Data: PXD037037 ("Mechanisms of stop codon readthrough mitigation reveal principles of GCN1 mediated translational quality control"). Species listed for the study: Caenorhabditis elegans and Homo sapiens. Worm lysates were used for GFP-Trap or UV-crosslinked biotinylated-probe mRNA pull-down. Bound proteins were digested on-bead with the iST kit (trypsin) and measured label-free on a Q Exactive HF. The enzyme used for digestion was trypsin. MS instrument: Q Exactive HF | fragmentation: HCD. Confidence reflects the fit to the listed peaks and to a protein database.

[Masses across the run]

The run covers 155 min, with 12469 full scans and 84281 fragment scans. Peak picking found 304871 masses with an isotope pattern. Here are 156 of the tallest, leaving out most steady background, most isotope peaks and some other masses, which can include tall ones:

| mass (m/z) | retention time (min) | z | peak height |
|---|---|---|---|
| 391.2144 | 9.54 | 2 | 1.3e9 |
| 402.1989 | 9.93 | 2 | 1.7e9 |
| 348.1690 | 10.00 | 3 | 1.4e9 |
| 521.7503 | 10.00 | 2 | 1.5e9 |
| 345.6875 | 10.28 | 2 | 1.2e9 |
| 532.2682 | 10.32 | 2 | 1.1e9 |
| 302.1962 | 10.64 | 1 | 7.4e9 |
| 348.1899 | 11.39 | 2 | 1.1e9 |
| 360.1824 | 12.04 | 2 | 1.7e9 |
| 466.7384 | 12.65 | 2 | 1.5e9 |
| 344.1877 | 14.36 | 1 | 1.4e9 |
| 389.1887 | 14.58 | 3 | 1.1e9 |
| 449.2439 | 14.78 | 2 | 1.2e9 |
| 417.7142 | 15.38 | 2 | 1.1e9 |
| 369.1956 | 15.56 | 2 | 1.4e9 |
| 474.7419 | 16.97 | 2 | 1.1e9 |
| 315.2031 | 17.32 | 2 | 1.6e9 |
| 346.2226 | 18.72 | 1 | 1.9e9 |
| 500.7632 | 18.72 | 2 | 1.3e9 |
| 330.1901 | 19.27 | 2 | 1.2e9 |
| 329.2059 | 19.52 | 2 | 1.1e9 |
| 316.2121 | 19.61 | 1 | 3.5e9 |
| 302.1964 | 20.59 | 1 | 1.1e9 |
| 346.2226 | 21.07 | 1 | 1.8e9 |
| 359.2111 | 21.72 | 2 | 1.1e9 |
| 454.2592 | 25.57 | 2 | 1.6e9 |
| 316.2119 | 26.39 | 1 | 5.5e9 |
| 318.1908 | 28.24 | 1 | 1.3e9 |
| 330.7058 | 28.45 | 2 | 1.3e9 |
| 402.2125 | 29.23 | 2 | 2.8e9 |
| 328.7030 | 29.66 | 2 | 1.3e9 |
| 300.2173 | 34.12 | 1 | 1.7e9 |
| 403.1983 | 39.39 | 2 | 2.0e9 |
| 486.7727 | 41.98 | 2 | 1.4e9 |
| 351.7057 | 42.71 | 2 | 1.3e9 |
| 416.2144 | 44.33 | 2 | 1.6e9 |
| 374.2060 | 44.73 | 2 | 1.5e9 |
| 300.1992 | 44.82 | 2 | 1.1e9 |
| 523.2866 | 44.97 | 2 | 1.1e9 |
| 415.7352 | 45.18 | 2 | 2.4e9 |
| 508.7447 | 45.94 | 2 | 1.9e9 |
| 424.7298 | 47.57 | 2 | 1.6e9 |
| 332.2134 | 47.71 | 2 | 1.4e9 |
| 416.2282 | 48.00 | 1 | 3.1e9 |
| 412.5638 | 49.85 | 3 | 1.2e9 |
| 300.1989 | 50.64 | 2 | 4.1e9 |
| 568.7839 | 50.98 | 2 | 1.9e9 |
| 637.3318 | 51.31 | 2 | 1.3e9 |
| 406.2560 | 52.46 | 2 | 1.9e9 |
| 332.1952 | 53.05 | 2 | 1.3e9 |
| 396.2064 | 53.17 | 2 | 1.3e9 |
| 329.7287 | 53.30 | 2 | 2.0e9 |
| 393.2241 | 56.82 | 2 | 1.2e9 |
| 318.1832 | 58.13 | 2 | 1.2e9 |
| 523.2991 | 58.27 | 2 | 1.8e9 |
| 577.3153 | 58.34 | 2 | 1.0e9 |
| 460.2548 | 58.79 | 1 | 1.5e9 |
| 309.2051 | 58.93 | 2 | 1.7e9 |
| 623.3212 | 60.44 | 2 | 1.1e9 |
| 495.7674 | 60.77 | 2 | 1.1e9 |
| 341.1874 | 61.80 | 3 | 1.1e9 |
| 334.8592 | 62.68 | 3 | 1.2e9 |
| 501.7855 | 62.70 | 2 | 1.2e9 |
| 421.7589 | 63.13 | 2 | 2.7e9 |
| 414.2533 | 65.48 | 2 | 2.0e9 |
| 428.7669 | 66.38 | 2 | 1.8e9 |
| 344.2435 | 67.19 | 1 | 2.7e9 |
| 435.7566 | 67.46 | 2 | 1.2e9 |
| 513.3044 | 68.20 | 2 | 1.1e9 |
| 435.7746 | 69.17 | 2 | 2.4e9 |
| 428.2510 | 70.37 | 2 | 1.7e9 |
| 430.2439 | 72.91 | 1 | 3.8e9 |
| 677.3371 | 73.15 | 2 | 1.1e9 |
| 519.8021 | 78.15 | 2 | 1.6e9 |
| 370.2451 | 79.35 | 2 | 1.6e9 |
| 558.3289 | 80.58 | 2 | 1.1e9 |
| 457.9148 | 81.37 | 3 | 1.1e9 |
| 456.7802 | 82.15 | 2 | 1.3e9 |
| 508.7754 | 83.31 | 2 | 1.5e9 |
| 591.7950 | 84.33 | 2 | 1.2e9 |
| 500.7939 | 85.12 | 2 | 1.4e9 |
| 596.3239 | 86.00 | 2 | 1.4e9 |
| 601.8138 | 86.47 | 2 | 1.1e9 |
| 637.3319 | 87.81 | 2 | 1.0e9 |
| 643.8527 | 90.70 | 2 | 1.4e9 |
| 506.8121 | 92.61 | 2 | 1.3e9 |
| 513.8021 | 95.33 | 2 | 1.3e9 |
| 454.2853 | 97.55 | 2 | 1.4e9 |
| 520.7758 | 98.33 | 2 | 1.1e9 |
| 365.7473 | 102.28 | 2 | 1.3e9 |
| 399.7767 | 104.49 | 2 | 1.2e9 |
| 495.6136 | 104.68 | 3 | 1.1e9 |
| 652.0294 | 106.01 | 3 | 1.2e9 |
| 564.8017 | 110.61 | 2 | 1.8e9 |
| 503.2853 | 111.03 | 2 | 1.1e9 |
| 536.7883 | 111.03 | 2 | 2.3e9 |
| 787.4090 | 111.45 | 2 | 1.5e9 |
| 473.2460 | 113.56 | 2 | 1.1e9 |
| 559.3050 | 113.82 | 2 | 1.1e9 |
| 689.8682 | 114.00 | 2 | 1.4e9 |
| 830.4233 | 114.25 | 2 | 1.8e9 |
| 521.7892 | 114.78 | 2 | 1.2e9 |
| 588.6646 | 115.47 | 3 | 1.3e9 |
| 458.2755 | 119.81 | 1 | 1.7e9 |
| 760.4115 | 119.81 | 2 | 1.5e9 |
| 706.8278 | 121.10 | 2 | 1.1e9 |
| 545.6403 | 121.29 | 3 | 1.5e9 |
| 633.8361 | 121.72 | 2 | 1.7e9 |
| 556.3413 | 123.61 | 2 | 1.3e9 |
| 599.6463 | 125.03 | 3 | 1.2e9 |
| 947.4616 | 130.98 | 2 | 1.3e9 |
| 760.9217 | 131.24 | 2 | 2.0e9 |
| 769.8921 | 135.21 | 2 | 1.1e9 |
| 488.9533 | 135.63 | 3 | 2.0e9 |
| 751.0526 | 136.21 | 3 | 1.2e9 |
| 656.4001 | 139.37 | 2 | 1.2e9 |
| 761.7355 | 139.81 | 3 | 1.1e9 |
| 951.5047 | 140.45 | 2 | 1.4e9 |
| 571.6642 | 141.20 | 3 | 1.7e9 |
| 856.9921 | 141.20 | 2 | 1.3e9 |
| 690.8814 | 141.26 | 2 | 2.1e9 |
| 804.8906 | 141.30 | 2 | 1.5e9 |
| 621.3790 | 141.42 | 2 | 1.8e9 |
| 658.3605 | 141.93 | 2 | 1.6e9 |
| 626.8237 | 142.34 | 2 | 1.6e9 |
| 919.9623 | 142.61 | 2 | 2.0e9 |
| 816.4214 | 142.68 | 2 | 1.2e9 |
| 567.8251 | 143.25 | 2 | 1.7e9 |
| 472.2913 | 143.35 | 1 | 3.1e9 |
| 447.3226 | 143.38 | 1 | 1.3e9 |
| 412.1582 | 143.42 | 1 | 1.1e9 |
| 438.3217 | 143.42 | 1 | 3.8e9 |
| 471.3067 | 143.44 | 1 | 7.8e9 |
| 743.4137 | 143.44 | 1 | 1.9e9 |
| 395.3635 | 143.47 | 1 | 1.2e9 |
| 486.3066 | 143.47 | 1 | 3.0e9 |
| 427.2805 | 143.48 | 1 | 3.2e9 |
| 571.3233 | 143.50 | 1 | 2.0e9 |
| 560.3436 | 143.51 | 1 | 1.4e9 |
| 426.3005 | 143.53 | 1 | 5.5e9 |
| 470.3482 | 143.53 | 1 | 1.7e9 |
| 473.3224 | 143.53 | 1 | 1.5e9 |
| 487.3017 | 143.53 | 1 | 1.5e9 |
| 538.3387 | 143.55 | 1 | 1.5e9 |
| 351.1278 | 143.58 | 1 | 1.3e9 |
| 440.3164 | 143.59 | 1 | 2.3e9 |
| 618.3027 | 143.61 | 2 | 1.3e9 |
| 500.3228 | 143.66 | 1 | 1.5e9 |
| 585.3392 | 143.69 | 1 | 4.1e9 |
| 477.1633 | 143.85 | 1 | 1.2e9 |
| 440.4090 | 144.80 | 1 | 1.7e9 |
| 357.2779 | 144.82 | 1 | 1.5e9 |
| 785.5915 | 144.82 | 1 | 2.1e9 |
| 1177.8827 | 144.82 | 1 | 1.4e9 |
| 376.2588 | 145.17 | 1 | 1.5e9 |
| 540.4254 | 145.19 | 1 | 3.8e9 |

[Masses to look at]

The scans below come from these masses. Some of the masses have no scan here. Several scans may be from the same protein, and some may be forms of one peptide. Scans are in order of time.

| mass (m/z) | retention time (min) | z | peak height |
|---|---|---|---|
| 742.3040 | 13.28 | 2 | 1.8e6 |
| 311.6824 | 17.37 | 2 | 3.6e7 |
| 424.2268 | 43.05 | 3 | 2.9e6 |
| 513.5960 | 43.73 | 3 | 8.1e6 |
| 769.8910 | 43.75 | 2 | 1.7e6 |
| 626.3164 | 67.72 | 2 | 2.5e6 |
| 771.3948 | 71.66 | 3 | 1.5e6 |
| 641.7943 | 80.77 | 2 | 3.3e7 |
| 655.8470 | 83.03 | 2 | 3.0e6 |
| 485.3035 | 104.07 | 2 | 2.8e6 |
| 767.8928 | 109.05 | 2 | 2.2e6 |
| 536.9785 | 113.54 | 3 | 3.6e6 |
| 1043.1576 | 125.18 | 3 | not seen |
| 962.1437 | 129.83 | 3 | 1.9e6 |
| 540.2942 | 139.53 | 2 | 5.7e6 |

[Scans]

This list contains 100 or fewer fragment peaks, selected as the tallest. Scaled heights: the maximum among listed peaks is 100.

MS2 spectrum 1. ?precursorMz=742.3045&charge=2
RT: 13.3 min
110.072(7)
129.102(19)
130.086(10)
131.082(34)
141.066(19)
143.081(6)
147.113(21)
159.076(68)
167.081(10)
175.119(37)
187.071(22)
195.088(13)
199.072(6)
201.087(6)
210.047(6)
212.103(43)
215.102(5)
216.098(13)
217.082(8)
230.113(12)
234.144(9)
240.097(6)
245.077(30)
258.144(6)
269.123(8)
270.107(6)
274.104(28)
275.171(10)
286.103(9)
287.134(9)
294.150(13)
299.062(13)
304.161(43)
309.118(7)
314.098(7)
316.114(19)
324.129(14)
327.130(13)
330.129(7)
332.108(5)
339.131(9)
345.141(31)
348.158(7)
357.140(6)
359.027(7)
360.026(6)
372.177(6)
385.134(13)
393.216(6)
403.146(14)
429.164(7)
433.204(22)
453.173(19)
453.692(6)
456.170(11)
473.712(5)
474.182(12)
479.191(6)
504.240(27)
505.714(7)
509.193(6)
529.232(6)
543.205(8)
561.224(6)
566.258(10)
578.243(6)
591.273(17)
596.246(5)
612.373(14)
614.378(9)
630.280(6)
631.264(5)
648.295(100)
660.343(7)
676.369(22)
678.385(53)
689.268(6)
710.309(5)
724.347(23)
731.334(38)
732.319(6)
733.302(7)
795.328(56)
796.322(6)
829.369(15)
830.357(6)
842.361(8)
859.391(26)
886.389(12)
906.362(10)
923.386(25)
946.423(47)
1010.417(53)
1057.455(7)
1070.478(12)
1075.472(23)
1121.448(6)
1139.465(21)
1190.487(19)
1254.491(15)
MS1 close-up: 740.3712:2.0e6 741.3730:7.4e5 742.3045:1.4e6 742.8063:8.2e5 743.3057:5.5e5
Leading candidate: ASADESQM(ox)GSAEER
Certainty: very strong, 99%
Could also be: none in contention
Source protein: Uncharacterized protein (C53D6.10, Q6BEU2)
Annotation:
m/z 131.082: a2
m/z 141.066: b2-H2O
m/z 159.076: b2
m/z 175.119: y1
m/z 187.071: internal-AD
m/z 199.072: internal-ES-H2O
m/z 201.087: internal-AE
m/z 212.103: b3-H2O
m/z 216.098: internal-SQ
m/z 217.082: internal-ES
m/z 230.113: b3
m/z 245.077: internal-DE
m/z 274.104: internal-SAD
m/z 287.134: y2-NH3
m/z 304.161: y2
m/z 314.098: internal-DES-H2O
m/z 316.114: internal-ADE
m/z 327.130: b4-H2O
m/z 330.129: internal-AEE
m/z 332.108: internal-DES
m/z 345.141: b4
m/z 403.146: internal-SADE
m/z 433.204: y3
m/z 456.170: b5-H2O
m/z 473.712: y9-CH4SO 2+
m/z 474.182: b5
m/z 504.240: y4
m/z 505.714: y9 2+
m/z 543.205: b6-H2O
m/z 591.273: y5
m/z 630.280: y6-H2O
m/z 631.264: y6-NH3
m/z 648.295: y6
m/z 689.268: b7
m/z 731.334: y7-CH4SO
m/z 733.302: parent-H2O 2+
m/z 795.328: y7
m/z 859.391: y8-CH4SO
m/z 906.362: y8-NH3
m/z 923.386: y8
m/z 946.423: y9-CH4SO
m/z 1010.417: y9
m/z 1075.472: y10-CH4SO
m/z 1121.448: y10-H2O
m/z 1139.465: y10
m/z 1190.487: y11-CH4SO
m/z 1254.491: y11

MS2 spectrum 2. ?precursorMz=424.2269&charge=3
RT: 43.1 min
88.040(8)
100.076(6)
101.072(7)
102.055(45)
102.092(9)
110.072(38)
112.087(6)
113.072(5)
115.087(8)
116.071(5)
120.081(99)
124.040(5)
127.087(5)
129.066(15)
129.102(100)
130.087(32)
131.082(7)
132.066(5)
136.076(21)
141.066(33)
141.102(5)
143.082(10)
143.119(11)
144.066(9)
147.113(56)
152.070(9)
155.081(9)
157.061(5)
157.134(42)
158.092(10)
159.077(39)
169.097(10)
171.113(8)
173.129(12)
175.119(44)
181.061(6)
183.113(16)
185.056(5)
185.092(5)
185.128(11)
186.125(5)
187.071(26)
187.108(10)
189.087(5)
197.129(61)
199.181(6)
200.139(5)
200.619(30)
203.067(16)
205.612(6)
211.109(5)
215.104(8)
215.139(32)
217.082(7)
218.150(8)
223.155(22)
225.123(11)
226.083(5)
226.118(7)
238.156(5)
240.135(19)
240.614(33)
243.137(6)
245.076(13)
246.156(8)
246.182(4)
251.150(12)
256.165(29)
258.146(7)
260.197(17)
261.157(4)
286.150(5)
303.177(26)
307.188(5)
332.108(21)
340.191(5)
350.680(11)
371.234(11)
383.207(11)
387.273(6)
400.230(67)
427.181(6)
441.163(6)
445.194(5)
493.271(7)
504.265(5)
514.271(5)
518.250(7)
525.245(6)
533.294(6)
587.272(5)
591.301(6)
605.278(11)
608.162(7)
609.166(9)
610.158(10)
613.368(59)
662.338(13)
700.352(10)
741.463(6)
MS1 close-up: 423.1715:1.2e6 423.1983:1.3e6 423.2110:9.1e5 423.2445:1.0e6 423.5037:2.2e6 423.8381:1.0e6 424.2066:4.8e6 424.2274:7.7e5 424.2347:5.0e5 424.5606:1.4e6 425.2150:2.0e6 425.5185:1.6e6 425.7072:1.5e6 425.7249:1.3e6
Leading candidate: GEVDEKPEIVR
Certainty: strong, 90%
Could also be: none in contention
Source protein: Muscle M-line assembly protein unc-89 (unc-89, O01761)
Annotation:
m/z 88.040: D immonium
m/z 102.055: E immonium
m/z 112.087: R-NH3 immonium
m/z 158.092: y1-NH3
m/z 159.077: a2
m/z 175.119: y1
m/z 187.071: b2
m/z 258.146: a3
m/z 307.188: y5 2+
m/z 371.234: y6 2+
m/z 387.273: y3
m/z 493.271: y8 2+
m/z 613.368: y5
m/z 741.463: y6

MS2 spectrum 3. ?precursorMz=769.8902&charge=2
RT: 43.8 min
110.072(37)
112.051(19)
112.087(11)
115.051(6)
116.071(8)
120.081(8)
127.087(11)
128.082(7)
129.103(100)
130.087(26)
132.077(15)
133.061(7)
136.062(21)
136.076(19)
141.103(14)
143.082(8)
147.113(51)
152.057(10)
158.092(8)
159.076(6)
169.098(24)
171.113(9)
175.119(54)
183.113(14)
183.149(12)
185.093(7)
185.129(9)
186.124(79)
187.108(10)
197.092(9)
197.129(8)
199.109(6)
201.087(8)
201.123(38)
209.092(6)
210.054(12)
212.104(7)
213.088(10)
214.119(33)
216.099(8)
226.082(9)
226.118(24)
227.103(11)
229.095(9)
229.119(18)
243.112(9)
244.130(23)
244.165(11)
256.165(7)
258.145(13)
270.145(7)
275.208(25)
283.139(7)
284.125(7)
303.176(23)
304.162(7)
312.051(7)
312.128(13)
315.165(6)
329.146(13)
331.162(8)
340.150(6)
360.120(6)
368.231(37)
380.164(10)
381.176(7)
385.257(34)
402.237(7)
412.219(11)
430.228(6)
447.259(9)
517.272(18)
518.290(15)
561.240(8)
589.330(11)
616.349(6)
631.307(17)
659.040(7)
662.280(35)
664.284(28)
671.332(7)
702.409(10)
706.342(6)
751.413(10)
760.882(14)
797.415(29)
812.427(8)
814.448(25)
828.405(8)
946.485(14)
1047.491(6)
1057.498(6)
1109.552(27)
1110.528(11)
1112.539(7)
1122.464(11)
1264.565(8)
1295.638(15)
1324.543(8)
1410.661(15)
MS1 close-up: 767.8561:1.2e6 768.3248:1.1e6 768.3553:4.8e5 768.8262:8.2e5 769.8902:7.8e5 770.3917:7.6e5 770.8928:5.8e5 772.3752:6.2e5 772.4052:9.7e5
Leading candidate: KDSVYEDLAAGDKK
Certainty: very strong, 99%
Could also be: none in contention
Source protein: Variable outer membrane protein (CELE_F10C1.3, Q19288)
Annotation:
m/z 129.103: y1-H2O
m/z 130.087: y1-NH3
m/z 136.076: Y immonium
m/z 147.113: y1
m/z 226.118: b2-H2O
m/z 227.103: b2-NH3
m/z 244.130: b2
m/z 256.165: internal-LAA
m/z 275.208: y2
m/z 331.162: b3
m/z 402.237: a4
m/z 412.219: b4-H2O
m/z 430.228: b4
m/z 447.259: y4
m/z 518.290: y5
m/z 589.330: y6
m/z 702.409: y7
m/z 760.882: parent-H2O 2+
m/z 946.485: y9
m/z 1109.552: y10
m/z 1264.565: b12
m/z 1295.638: y12
m/z 1410.661: y13

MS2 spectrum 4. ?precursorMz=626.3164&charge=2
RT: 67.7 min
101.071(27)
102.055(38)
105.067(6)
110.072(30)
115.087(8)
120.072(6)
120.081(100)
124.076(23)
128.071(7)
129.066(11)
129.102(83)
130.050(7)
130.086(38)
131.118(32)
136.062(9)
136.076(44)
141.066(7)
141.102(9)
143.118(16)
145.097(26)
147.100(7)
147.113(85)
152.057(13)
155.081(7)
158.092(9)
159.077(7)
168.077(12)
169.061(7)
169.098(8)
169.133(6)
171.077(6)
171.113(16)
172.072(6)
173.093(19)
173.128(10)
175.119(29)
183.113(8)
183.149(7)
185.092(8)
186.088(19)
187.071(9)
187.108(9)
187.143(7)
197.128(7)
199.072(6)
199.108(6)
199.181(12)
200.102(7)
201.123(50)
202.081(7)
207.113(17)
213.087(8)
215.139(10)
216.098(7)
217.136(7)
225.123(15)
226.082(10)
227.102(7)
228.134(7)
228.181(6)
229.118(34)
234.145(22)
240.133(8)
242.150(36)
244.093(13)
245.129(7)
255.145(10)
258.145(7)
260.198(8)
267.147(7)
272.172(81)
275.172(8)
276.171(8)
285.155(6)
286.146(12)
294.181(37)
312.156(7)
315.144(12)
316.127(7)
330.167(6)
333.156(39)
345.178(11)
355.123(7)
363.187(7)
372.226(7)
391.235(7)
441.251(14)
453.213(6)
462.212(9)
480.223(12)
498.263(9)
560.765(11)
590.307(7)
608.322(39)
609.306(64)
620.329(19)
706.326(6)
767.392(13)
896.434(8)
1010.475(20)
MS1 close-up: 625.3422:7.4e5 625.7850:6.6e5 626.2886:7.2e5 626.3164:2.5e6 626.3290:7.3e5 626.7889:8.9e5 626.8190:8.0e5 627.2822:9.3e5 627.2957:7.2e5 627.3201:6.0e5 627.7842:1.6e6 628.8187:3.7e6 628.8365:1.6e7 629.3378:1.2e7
Leading candidate: IQNEFGSIESK
Certainty: very strong, 99%
Could also be: none in contention
Source protein: Muscle M-line assembly protein unc-89 (unc-89, O01761)
Annotation:
m/z 101.071: Q immonium
m/z 102.055: E immonium
m/z 120.081: F immonium
m/z 129.102: y1-H2O
m/z 130.086: y1-NH3
m/z 147.113: y1
m/z 225.123: b2-NH3
m/z 234.145: y2
m/z 240.133: internal-GSI-H2O
m/z 242.150: b2
m/z 258.145: internal-GSI
m/z 312.156: internal-SIE-H2O
m/z 330.167: internal-SIE
m/z 345.178: y3-H2O
m/z 363.187: y3
m/z 560.765: y10-H2O 2+
m/z 620.329: y6
m/z 767.392: y7
m/z 896.434: y8
m/z 1010.475: y9

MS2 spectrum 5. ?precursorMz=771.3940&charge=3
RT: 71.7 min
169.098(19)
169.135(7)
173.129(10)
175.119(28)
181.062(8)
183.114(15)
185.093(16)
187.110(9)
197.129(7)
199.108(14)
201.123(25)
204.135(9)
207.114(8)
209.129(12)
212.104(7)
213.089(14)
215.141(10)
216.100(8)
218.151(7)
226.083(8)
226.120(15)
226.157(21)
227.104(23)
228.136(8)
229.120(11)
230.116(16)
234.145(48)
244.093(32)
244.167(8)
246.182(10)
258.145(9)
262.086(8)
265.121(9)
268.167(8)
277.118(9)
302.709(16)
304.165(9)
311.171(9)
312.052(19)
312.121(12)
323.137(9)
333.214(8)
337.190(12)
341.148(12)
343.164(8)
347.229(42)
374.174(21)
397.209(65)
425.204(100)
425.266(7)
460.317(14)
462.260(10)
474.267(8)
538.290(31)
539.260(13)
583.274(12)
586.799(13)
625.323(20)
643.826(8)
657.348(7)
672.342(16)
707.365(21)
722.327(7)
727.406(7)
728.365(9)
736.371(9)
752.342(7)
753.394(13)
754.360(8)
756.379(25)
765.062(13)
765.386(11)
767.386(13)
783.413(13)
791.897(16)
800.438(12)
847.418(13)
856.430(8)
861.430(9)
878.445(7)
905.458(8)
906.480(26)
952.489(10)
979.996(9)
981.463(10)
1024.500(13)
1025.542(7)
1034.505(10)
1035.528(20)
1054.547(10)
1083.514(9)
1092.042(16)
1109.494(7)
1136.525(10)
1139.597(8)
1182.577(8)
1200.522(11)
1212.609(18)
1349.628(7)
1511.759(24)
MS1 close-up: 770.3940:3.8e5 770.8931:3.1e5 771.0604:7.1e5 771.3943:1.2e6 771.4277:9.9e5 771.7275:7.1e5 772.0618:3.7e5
Leading candidate: KPEFVQAPQNHETTLEESVK as its M+1 isotope
Certainty: very strong, 99%
Could also be: none in contention
Source protein: Muscle M-line assembly protein unc-89 (unc-89, O01761)
Annotation:
m/z 169.098: b3-H2O 2+
m/z 209.129: b2-NH3
m/z 226.157: b2
m/z 246.182: y2
m/z 333.214: y3
m/z 337.190: b3-H2O
m/z 374.174: internal-PEF
m/z 462.260: y4
m/z 586.799: y10 2+
m/z 643.826: y11 2+
m/z 672.342: internal-PEFVQA
m/z 728.365: y19 3+
m/z 756.379: y13 2+
m/z 765.062: parent-H2O 3+
m/z 765.386: parent-NH3 3+
m/z 783.413: b7-NH3
m/z 791.897: y14 2+
m/z 800.438: b7
m/z 847.418: y15-NH3 2+
m/z 905.458: y16 2+
m/z 906.480: y8
m/z 981.463: b17-NH3 2+
m/z 1024.500: b18-H2O 2+
m/z 1025.542: b9
m/z 1034.505: y18-H2O 2+
m/z 1035.528: y9
m/z 1092.042: y19 2+
m/z 1139.597: b10
m/z 1511.759: y13

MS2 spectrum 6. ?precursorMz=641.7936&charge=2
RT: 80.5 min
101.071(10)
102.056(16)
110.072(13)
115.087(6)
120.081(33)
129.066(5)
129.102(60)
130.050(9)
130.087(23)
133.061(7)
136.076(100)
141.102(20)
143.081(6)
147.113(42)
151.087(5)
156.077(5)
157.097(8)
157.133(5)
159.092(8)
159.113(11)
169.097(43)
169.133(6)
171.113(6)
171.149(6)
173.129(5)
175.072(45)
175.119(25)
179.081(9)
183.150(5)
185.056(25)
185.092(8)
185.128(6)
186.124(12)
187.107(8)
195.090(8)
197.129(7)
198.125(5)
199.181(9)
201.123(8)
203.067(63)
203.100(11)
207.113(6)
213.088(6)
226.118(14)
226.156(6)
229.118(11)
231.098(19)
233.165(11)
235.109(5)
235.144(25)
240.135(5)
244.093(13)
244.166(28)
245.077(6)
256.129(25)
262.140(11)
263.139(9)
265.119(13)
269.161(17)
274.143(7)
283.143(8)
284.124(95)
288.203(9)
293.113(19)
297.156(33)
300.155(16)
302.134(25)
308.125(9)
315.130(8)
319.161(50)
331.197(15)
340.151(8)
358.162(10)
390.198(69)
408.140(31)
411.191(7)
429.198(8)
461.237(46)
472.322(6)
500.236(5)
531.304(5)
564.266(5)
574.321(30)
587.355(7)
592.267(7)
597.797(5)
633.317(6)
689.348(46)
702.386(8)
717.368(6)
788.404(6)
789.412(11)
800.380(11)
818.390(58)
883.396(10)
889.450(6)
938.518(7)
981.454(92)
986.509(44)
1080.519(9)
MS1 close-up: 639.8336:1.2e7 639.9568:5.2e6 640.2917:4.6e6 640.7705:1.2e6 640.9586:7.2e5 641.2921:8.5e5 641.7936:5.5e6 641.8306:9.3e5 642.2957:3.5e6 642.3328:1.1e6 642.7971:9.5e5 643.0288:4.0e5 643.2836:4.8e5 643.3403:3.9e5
Leading candidate: DSVYEDLAAGDK
Certainty: very strong, 99%
Could also be: none in contention
Source protein: Variable outer membrane protein (CELE_F10C1.3, Q19288)
Annotation:
m/z 101.071: internal-AG-CO
m/z 102.056: E immonium
m/z 115.087: internal-AA-CO
m/z 129.066: internal-AG
m/z 129.102: y1-H2O
m/z 130.087: y1-NH3
m/z 136.076: Y immonium
m/z 143.081: internal-AA
m/z 147.113: y1
m/z 157.133: internal-LA-CO
m/z 159.113: internal-SV-CO
m/z 169.097: internal-SV-H2O
m/z 175.072: a2
m/z 185.056: b2-H2O
m/z 185.128: internal-LA
m/z 187.107: internal-SV
m/z 201.123: internal-DL-CO
m/z 203.067: b2
m/z 229.118: internal-DL
m/z 235.144: internal-VY-CO
m/z 244.093: internal-AGD
m/z 245.077: internal-ED
m/z 262.140: y2
m/z 263.139: internal-VY
m/z 265.119: internal-YE-CO
m/z 274.143: a3
m/z 284.124: b3-H2O
m/z 293.113: internal-YE
m/z 300.155: internal-DLA
m/z 302.134: b3
m/z 315.130: internal-AAGD
m/z 319.161: y3
m/z 340.151: internal-EDL-H2O
m/z 358.162: internal-EDL
m/z 390.198: y4
m/z 408.140: internal-YED
m/z 429.198: internal-EDLA
m/z 461.237: y5
m/z 574.321: y6
m/z 689.348: y7
m/z 800.380: y8-H2O
m/z 818.390: y8
m/z 981.454: y9
m/z 1080.519: y10

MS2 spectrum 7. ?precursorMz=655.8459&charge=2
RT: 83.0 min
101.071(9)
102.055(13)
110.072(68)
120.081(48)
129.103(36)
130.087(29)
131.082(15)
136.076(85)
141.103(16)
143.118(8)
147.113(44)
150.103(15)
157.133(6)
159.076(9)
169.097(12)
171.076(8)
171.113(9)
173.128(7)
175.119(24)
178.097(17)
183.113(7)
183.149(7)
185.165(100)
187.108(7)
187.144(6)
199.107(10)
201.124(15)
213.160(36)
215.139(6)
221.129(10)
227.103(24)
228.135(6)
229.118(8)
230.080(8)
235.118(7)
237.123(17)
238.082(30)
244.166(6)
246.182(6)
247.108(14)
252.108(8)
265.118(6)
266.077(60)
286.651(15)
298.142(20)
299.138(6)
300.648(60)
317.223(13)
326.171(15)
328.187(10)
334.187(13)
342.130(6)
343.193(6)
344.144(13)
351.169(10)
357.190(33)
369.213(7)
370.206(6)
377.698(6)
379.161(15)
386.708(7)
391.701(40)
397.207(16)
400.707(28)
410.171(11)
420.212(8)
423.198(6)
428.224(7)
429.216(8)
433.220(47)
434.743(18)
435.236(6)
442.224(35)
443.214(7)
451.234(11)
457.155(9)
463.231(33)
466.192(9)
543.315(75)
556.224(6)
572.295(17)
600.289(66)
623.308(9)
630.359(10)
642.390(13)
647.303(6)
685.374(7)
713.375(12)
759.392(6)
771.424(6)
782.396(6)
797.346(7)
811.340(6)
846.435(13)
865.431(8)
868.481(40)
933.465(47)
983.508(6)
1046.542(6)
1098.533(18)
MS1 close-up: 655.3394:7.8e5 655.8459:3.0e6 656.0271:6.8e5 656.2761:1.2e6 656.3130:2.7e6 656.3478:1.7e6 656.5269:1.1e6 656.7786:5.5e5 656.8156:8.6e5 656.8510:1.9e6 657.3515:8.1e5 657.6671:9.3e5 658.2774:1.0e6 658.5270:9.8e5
Leading candidate: VLDDPEVPEAVK
Certainty: very strong, 99%
Could also be: none in contention
Source protein: Muscle M-line assembly protein unc-89 (unc-89, O01761)
Annotation:
m/z 102.055: E immonium
m/z 129.103: y1-H2O
m/z 130.087: y1-NH3
m/z 147.113: y1
m/z 185.165: a2
m/z 213.160: b2
m/z 246.182: y2
m/z 298.142: internal-PEA
m/z 326.171: internal-PEV
m/z 328.187: b3
m/z 342.130: internal-DPE
m/z 344.144: internal-LDD
m/z 397.207: internal-VPEA
m/z 434.743: y8 2+
m/z 443.214: b4
m/z 457.155: internal-DDPE
m/z 543.315: y5
m/z 623.308: internal-PEVPEA
m/z 771.424: y7
m/z 865.431: b8
m/z 868.481: y8
m/z 983.508: y9
m/z 1098.533: y10

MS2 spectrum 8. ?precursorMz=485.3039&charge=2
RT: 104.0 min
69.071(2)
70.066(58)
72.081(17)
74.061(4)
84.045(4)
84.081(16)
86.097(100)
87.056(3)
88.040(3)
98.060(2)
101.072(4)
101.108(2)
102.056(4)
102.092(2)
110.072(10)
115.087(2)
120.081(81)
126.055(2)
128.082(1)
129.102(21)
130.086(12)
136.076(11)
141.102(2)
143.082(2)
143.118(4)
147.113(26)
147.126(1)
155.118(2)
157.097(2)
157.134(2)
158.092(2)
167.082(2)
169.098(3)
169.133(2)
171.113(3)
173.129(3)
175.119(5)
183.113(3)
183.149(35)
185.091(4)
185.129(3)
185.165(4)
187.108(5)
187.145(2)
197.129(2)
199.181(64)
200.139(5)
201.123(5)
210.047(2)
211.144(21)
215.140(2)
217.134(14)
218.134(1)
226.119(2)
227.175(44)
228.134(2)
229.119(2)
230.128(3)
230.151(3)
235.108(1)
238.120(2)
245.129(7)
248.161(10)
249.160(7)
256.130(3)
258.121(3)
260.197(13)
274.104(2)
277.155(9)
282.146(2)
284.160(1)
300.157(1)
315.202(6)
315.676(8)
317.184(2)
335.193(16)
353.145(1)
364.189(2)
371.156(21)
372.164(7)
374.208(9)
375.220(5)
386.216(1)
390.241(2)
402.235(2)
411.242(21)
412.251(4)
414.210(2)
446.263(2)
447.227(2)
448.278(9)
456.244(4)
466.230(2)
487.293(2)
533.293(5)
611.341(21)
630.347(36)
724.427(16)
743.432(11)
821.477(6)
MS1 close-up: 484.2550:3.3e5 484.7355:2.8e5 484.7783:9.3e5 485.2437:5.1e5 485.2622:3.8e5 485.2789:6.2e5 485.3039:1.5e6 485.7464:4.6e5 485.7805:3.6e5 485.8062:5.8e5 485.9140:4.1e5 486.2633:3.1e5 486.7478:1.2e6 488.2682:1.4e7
Leading candidate: LIIPSADLK
Certainty: very strong, 99%
Could also be: none in contention
Source protein: Muscle M-line assembly protein unc-89 (unc-89, O01761)
Annotation:
m/z 70.066: P immonium
m/z 84.081: K-NH3 immonium
m/z 86.097: L/I immonium
m/z 88.040: D immonium
m/z 101.108: K immonium
m/z 129.102: y1-H2O
m/z 130.086: y1-NH3
m/z 147.113: y1
m/z 157.097: internal-PS-CO
m/z 167.082: internal-PS-H2O
m/z 183.149: internal-IP-CO
m/z 185.091: internal-PS
m/z 199.181: a2
m/z 201.123: internal-DL-CO
m/z 211.144: internal-IP
m/z 227.175: b2
m/z 229.119: internal-DL
m/z 238.120: internal-PSA-H2O
m/z 256.130: internal-PSA
m/z 260.197: y2
m/z 274.104: internal-SAD
m/z 300.157: internal-ADL
m/z 315.676: y6 2+
m/z 371.156: internal-PSAD
m/z 375.220: y3
m/z 446.263: y4
m/z 533.293: y5
m/z 630.347: y6
m/z 743.432: y7

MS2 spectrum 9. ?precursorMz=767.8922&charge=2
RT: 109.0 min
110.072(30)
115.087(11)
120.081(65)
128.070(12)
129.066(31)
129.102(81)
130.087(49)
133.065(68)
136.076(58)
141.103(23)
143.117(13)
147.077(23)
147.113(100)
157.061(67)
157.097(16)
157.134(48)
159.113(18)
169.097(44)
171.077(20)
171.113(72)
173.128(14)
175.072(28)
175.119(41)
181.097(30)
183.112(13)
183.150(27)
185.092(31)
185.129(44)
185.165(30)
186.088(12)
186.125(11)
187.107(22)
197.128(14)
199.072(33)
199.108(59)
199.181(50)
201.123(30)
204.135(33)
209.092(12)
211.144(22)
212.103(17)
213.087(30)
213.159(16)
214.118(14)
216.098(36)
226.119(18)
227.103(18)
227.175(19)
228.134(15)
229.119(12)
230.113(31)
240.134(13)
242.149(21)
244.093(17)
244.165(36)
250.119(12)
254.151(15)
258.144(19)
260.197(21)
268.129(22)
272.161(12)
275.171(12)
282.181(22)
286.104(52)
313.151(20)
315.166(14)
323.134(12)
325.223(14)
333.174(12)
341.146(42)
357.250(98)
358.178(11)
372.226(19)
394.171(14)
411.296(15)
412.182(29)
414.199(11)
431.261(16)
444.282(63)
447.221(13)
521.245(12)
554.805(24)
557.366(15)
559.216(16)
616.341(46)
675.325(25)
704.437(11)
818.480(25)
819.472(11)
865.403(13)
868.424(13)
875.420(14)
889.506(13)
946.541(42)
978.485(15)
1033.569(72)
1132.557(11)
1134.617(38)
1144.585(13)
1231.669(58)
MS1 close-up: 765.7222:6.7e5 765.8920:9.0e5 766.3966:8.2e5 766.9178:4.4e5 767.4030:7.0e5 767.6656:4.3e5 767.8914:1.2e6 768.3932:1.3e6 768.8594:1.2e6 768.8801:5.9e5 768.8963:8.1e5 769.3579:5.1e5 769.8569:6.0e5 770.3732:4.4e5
Leading candidate: SSEPTSGANFLSPLK
Certainty: very strong, 99%
Could also be: none in contention
Source protein: Muscle M-line assembly protein unc-89 (unc-89, O01761)
Annotation:
m/z 120.081: F immonium
m/z 129.102: y1-H2O
m/z 130.087: y1-NH3
m/z 147.077: a2
m/z 147.113: y1
m/z 157.061: b2-H2O
m/z 175.072: b2
m/z 216.098: internal-SGA
m/z 260.197: y2
m/z 286.104: b3-H2O
m/z 357.250: y3
m/z 414.199: internal-PTSGA
m/z 444.282: y4
m/z 557.366: y5
m/z 616.341: y12 2+
m/z 704.437: y6
m/z 818.480: y7
m/z 946.541: y9
m/z 1033.569: y10
m/z 1134.617: y11
m/z 1231.669: y12

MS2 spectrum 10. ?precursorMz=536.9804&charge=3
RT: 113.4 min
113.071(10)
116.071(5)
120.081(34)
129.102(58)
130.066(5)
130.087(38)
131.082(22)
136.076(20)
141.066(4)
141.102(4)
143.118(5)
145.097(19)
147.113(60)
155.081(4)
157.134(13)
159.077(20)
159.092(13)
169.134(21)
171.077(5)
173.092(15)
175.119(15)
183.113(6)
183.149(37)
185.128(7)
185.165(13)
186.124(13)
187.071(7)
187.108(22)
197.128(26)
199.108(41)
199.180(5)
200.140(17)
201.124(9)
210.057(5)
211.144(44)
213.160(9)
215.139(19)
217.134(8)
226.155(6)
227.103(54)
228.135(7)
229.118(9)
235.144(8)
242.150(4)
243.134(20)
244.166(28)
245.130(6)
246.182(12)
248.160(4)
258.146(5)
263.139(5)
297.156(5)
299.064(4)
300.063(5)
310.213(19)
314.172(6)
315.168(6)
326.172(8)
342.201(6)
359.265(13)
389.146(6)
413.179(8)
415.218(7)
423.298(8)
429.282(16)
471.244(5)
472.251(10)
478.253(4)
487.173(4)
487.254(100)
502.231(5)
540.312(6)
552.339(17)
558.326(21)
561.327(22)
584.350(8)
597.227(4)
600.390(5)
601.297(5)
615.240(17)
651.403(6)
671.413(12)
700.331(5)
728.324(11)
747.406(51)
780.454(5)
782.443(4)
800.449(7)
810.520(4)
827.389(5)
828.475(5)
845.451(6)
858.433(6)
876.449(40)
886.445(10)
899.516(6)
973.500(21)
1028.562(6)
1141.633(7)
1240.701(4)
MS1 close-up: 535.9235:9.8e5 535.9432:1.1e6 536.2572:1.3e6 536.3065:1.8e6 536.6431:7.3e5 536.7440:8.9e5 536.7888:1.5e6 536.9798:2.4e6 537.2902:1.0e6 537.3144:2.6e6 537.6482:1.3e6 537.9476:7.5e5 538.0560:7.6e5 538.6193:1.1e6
Leading candidate: GTPLVLEVEIEGKPK
Certainty: very strong, 99%
Could also be: none in contention
Source protein: Muscle M-line assembly protein unc-89 (unc-89, O01761)
Annotation:
m/z 129.102: y1-H2O
m/z 130.087: y1-NH3
m/z 131.082: a2
m/z 141.066: b2-H2O
m/z 147.113: y1
m/z 159.077: b2
m/z 226.155: y2-H2O
m/z 228.135: a3
m/z 244.166: y2
m/z 429.282: y4
m/z 540.312: y5-H2O
m/z 558.326: y5
m/z 671.413: y6
m/z 782.443: y7-H2O
m/z 800.449: y7
m/z 899.516: y8
m/z 1028.562: y9
m/z 1141.633: y10
m/z 1240.701: y11

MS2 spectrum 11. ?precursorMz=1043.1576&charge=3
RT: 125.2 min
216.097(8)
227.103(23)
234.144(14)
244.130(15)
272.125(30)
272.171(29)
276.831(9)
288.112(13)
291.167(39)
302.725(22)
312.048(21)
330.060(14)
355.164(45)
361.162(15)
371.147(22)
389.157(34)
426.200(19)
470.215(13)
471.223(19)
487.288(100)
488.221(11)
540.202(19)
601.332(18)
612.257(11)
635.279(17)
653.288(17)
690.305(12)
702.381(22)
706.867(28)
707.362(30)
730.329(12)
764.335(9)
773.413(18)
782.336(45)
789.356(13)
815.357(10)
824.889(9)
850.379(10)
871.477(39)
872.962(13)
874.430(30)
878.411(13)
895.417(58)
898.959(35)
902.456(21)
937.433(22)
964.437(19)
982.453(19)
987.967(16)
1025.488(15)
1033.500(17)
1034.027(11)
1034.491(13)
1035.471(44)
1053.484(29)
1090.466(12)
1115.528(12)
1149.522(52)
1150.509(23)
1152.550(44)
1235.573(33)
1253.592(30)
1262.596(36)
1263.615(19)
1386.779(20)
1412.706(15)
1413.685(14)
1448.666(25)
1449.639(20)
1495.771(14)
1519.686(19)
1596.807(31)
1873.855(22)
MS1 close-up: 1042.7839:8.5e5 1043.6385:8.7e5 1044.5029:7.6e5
Leading candidate: DGEHTIEISAVTPEQAGELSC(cam)EATNPVGSK as its M+1 isotope
Certainty: very strong, 99%
Could also be: none in contention
Source protein: Muscle M-line assembly protein unc-89 (unc-89, O01761)
Annotation:
m/z 216.097: internal-TN
m/z 227.103: internal-PE
m/z 234.144: y2
m/z 244.130: internal-VGS
m/z 291.167: y3
m/z 355.164: internal-PEQ
m/z 426.200: internal-PEQA
m/z 487.288: y5
m/z 540.202: b5
m/z 601.332: y6
m/z 635.279: b6-H2O
m/z 653.288: b6
m/z 702.381: y7
m/z 773.413: y8
m/z 782.336: b7
m/z 895.417: b8
m/z 902.456: y9
m/z 937.433: y18 2+
m/z 964.437: b9-H2O
m/z 982.453: b9
m/z 987.967: y19 2+
m/z 1025.488: a10
m/z 1035.471: b10-H2O
m/z 1053.484: b10
m/z 1149.522: y11
m/z 1152.550: b11
m/z 1235.573: b12-H2O
m/z 1253.592: b12
m/z 1262.596: y12
m/z 1448.666: y14
m/z 1519.686: y15
m/z 1873.855: y18

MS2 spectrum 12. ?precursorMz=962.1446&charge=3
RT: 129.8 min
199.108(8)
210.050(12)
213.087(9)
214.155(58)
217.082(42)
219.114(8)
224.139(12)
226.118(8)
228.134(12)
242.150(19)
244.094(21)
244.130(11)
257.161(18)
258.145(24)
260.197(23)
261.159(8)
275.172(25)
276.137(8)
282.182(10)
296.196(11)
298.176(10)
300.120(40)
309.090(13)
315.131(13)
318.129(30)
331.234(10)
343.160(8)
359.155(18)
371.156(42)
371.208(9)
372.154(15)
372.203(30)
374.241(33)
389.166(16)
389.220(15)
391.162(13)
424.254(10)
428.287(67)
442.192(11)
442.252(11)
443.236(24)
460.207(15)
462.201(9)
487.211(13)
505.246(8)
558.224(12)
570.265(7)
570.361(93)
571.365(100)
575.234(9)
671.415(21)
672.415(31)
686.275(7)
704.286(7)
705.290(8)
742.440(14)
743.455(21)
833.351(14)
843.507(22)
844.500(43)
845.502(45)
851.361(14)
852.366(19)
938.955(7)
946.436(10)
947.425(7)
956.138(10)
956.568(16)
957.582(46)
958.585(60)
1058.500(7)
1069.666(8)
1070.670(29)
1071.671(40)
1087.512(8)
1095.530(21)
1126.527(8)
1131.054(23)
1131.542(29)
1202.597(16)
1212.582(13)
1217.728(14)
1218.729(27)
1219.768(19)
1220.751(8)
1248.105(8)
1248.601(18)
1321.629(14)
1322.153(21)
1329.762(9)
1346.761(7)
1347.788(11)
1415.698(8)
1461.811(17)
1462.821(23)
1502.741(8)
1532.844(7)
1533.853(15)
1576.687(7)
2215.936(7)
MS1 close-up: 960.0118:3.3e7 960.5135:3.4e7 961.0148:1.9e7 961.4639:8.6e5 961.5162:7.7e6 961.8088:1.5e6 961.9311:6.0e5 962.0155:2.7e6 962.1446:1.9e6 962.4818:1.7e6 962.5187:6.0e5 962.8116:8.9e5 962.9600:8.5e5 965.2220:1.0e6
Leading candidate: QIFAYAGQQYEDNRVTQEQWPALK as its M+1 isotope
Certainty: strong, 90%
Could also be: none in contention
Source protein: Probable glutathione S-transferase 5 (gst-5, Q09596)
Annotation:
m/z 214.155: a2
m/z 224.139: b2-H2O
m/z 242.150: b2
m/z 260.197: y2
m/z 331.234: y3
m/z 371.208: b3-H2O
m/z 389.220: b3
m/z 428.287: y4
m/z 442.252: b4-H2O
m/z 443.236: b4-NH3
m/z 938.955: y15 2+
m/z 956.138: parent-NH3 3+
m/z 1058.500: y17-NH3 2+
m/z 1095.530: y18 2+
m/z 1126.527: b19-H2O 2+
m/z 1131.054: y19 2+
m/z 1212.582: y20 2+
m/z 1248.105: y21 2+
m/z 1248.601: y21 2+ 13C
m/z 1321.629: y22 2+

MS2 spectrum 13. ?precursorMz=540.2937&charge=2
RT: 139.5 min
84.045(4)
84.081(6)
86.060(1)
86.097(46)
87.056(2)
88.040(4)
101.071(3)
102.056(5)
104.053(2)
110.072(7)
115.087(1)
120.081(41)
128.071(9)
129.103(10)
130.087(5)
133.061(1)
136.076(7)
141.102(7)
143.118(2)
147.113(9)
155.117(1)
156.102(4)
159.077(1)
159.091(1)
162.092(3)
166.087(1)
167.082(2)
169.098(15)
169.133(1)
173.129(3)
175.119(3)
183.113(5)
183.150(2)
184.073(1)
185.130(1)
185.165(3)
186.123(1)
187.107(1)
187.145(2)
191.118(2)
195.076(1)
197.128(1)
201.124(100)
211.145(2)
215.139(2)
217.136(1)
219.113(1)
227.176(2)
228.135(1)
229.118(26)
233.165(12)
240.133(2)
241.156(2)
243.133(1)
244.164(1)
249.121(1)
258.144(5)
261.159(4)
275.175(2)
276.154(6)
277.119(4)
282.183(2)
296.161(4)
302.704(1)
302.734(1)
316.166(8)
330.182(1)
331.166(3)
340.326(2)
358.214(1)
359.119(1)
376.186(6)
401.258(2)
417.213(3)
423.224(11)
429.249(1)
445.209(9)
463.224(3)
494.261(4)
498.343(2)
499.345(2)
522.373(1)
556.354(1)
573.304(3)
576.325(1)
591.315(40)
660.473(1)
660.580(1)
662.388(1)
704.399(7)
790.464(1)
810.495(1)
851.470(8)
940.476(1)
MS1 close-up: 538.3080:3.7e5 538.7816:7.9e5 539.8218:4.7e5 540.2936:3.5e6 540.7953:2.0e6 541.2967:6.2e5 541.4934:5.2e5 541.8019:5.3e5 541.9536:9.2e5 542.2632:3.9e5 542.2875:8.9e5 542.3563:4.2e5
Leading candidate: DIFLPAFEK
Certainty: very strong, 99%
Could also be: none in contention
Source protein: Probable glutathione S-transferase 5 (gst-5, Q09596)
Annotation:
m/z 84.045: E-H2O immonium
m/z 84.081: K-NH3 immonium
m/z 86.097: L/I immonium
m/z 88.040: a1
m/z 102.056: E immonium
m/z 120.081: F immonium
m/z 129.103: y1-H2O
m/z 130.087: y1-NH3
m/z 141.102: internal-PA-CO
m/z 147.113: y1
m/z 169.098: internal-PA
m/z 183.150: internal-LP-CO
m/z 191.118: internal-AF-CO
m/z 201.124: a2
m/z 211.145: internal-LP
m/z 219.113: internal-AF
m/z 229.118: b2
m/z 233.165: internal-IF-CO
m/z 249.121: internal-FE-CO
m/z 258.144: y2-H2O
m/z 261.159: internal-IF
m/z 276.154: y2
m/z 277.119: internal-FE
m/z 282.183: internal-LPA
m/z 296.161: y5 2+
m/z 316.166: internal-PAF
m/z 358.214: internal-FLP
m/z 376.186: b3
m/z 423.224: y3
m/z 429.249: internal-FLPA
m/z 445.209: internal-PAFE
m/z 494.261: y4
m/z 573.304: y5-H2O
m/z 591.315: y5
m/z 704.399: y6
m/z 851.470: y7

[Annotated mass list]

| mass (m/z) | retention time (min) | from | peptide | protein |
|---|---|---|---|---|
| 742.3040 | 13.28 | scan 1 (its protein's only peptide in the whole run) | ASADESQM(ox)GSAEER | C53D6.10 (rests on one peptide) |
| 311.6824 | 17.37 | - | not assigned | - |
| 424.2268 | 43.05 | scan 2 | GEVDEKPEIVR | unc-89 |
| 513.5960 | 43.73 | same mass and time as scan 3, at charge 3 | KDSVYEDLAAGDKK | Variable outer membrane protein (Q19288) |
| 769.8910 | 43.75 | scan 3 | KDSVYEDLAAGDKK | Variable outer membrane protein (Q19288) |
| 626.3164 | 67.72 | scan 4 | IQNEFGSIESK | unc-89 |
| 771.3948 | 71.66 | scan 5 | KPEFVQAPQNHETTLEESVK as its M+1 isotope | unc-89 |
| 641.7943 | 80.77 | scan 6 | DSVYEDLAAGDK | Variable outer membrane protein (Q19288) |
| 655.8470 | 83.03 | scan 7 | VLDDPEVPEAVK | unc-89 |
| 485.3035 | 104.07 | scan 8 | LIIPSADLK | unc-89 |
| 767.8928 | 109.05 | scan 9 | SSEPTSGANFLSPLK | unc-89 |
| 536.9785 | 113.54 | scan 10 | GTPLVLEVEIEGKPK | unc-89 |
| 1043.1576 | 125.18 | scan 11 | DGEHTIEISAVTPEQAGELSC(cam)EATNPVGSK as its M+1 isotope | unc-89 |
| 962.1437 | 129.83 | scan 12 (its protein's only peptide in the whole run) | QIFAYAGQQYEDNRVTQEQWPALK as its M+1 isotope | gst-5 (rests on one peptide) |
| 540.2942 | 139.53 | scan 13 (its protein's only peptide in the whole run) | DIFLPAFEK | gst-5 (rests on one peptide) |

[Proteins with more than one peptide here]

- Scans 2, 4, 5, 7, 8, 9, 10 and 11: 8 peptides of Muscle M-line assembly protein unc-89 (unc-89, O01761). These scans cover residues 181-192, 722-732, 2268-2287, 2419-2448, 4226-4240, 4837-4845, 4867-4877 and 5064-5078 of its 8081 residues.
- Scans 3 and 6: 2 peptides of Variable outer membrane protein (CELE_F10C1.3, Q19288). These scans cover residues 32-45 of its 45 residues.
- Scans 12 and 13: 2 peptides of Probable glutathione S-transferase 5 (gst-5, Q09596). These scans cover residues 20-43 and 125-133 of its 207 residues.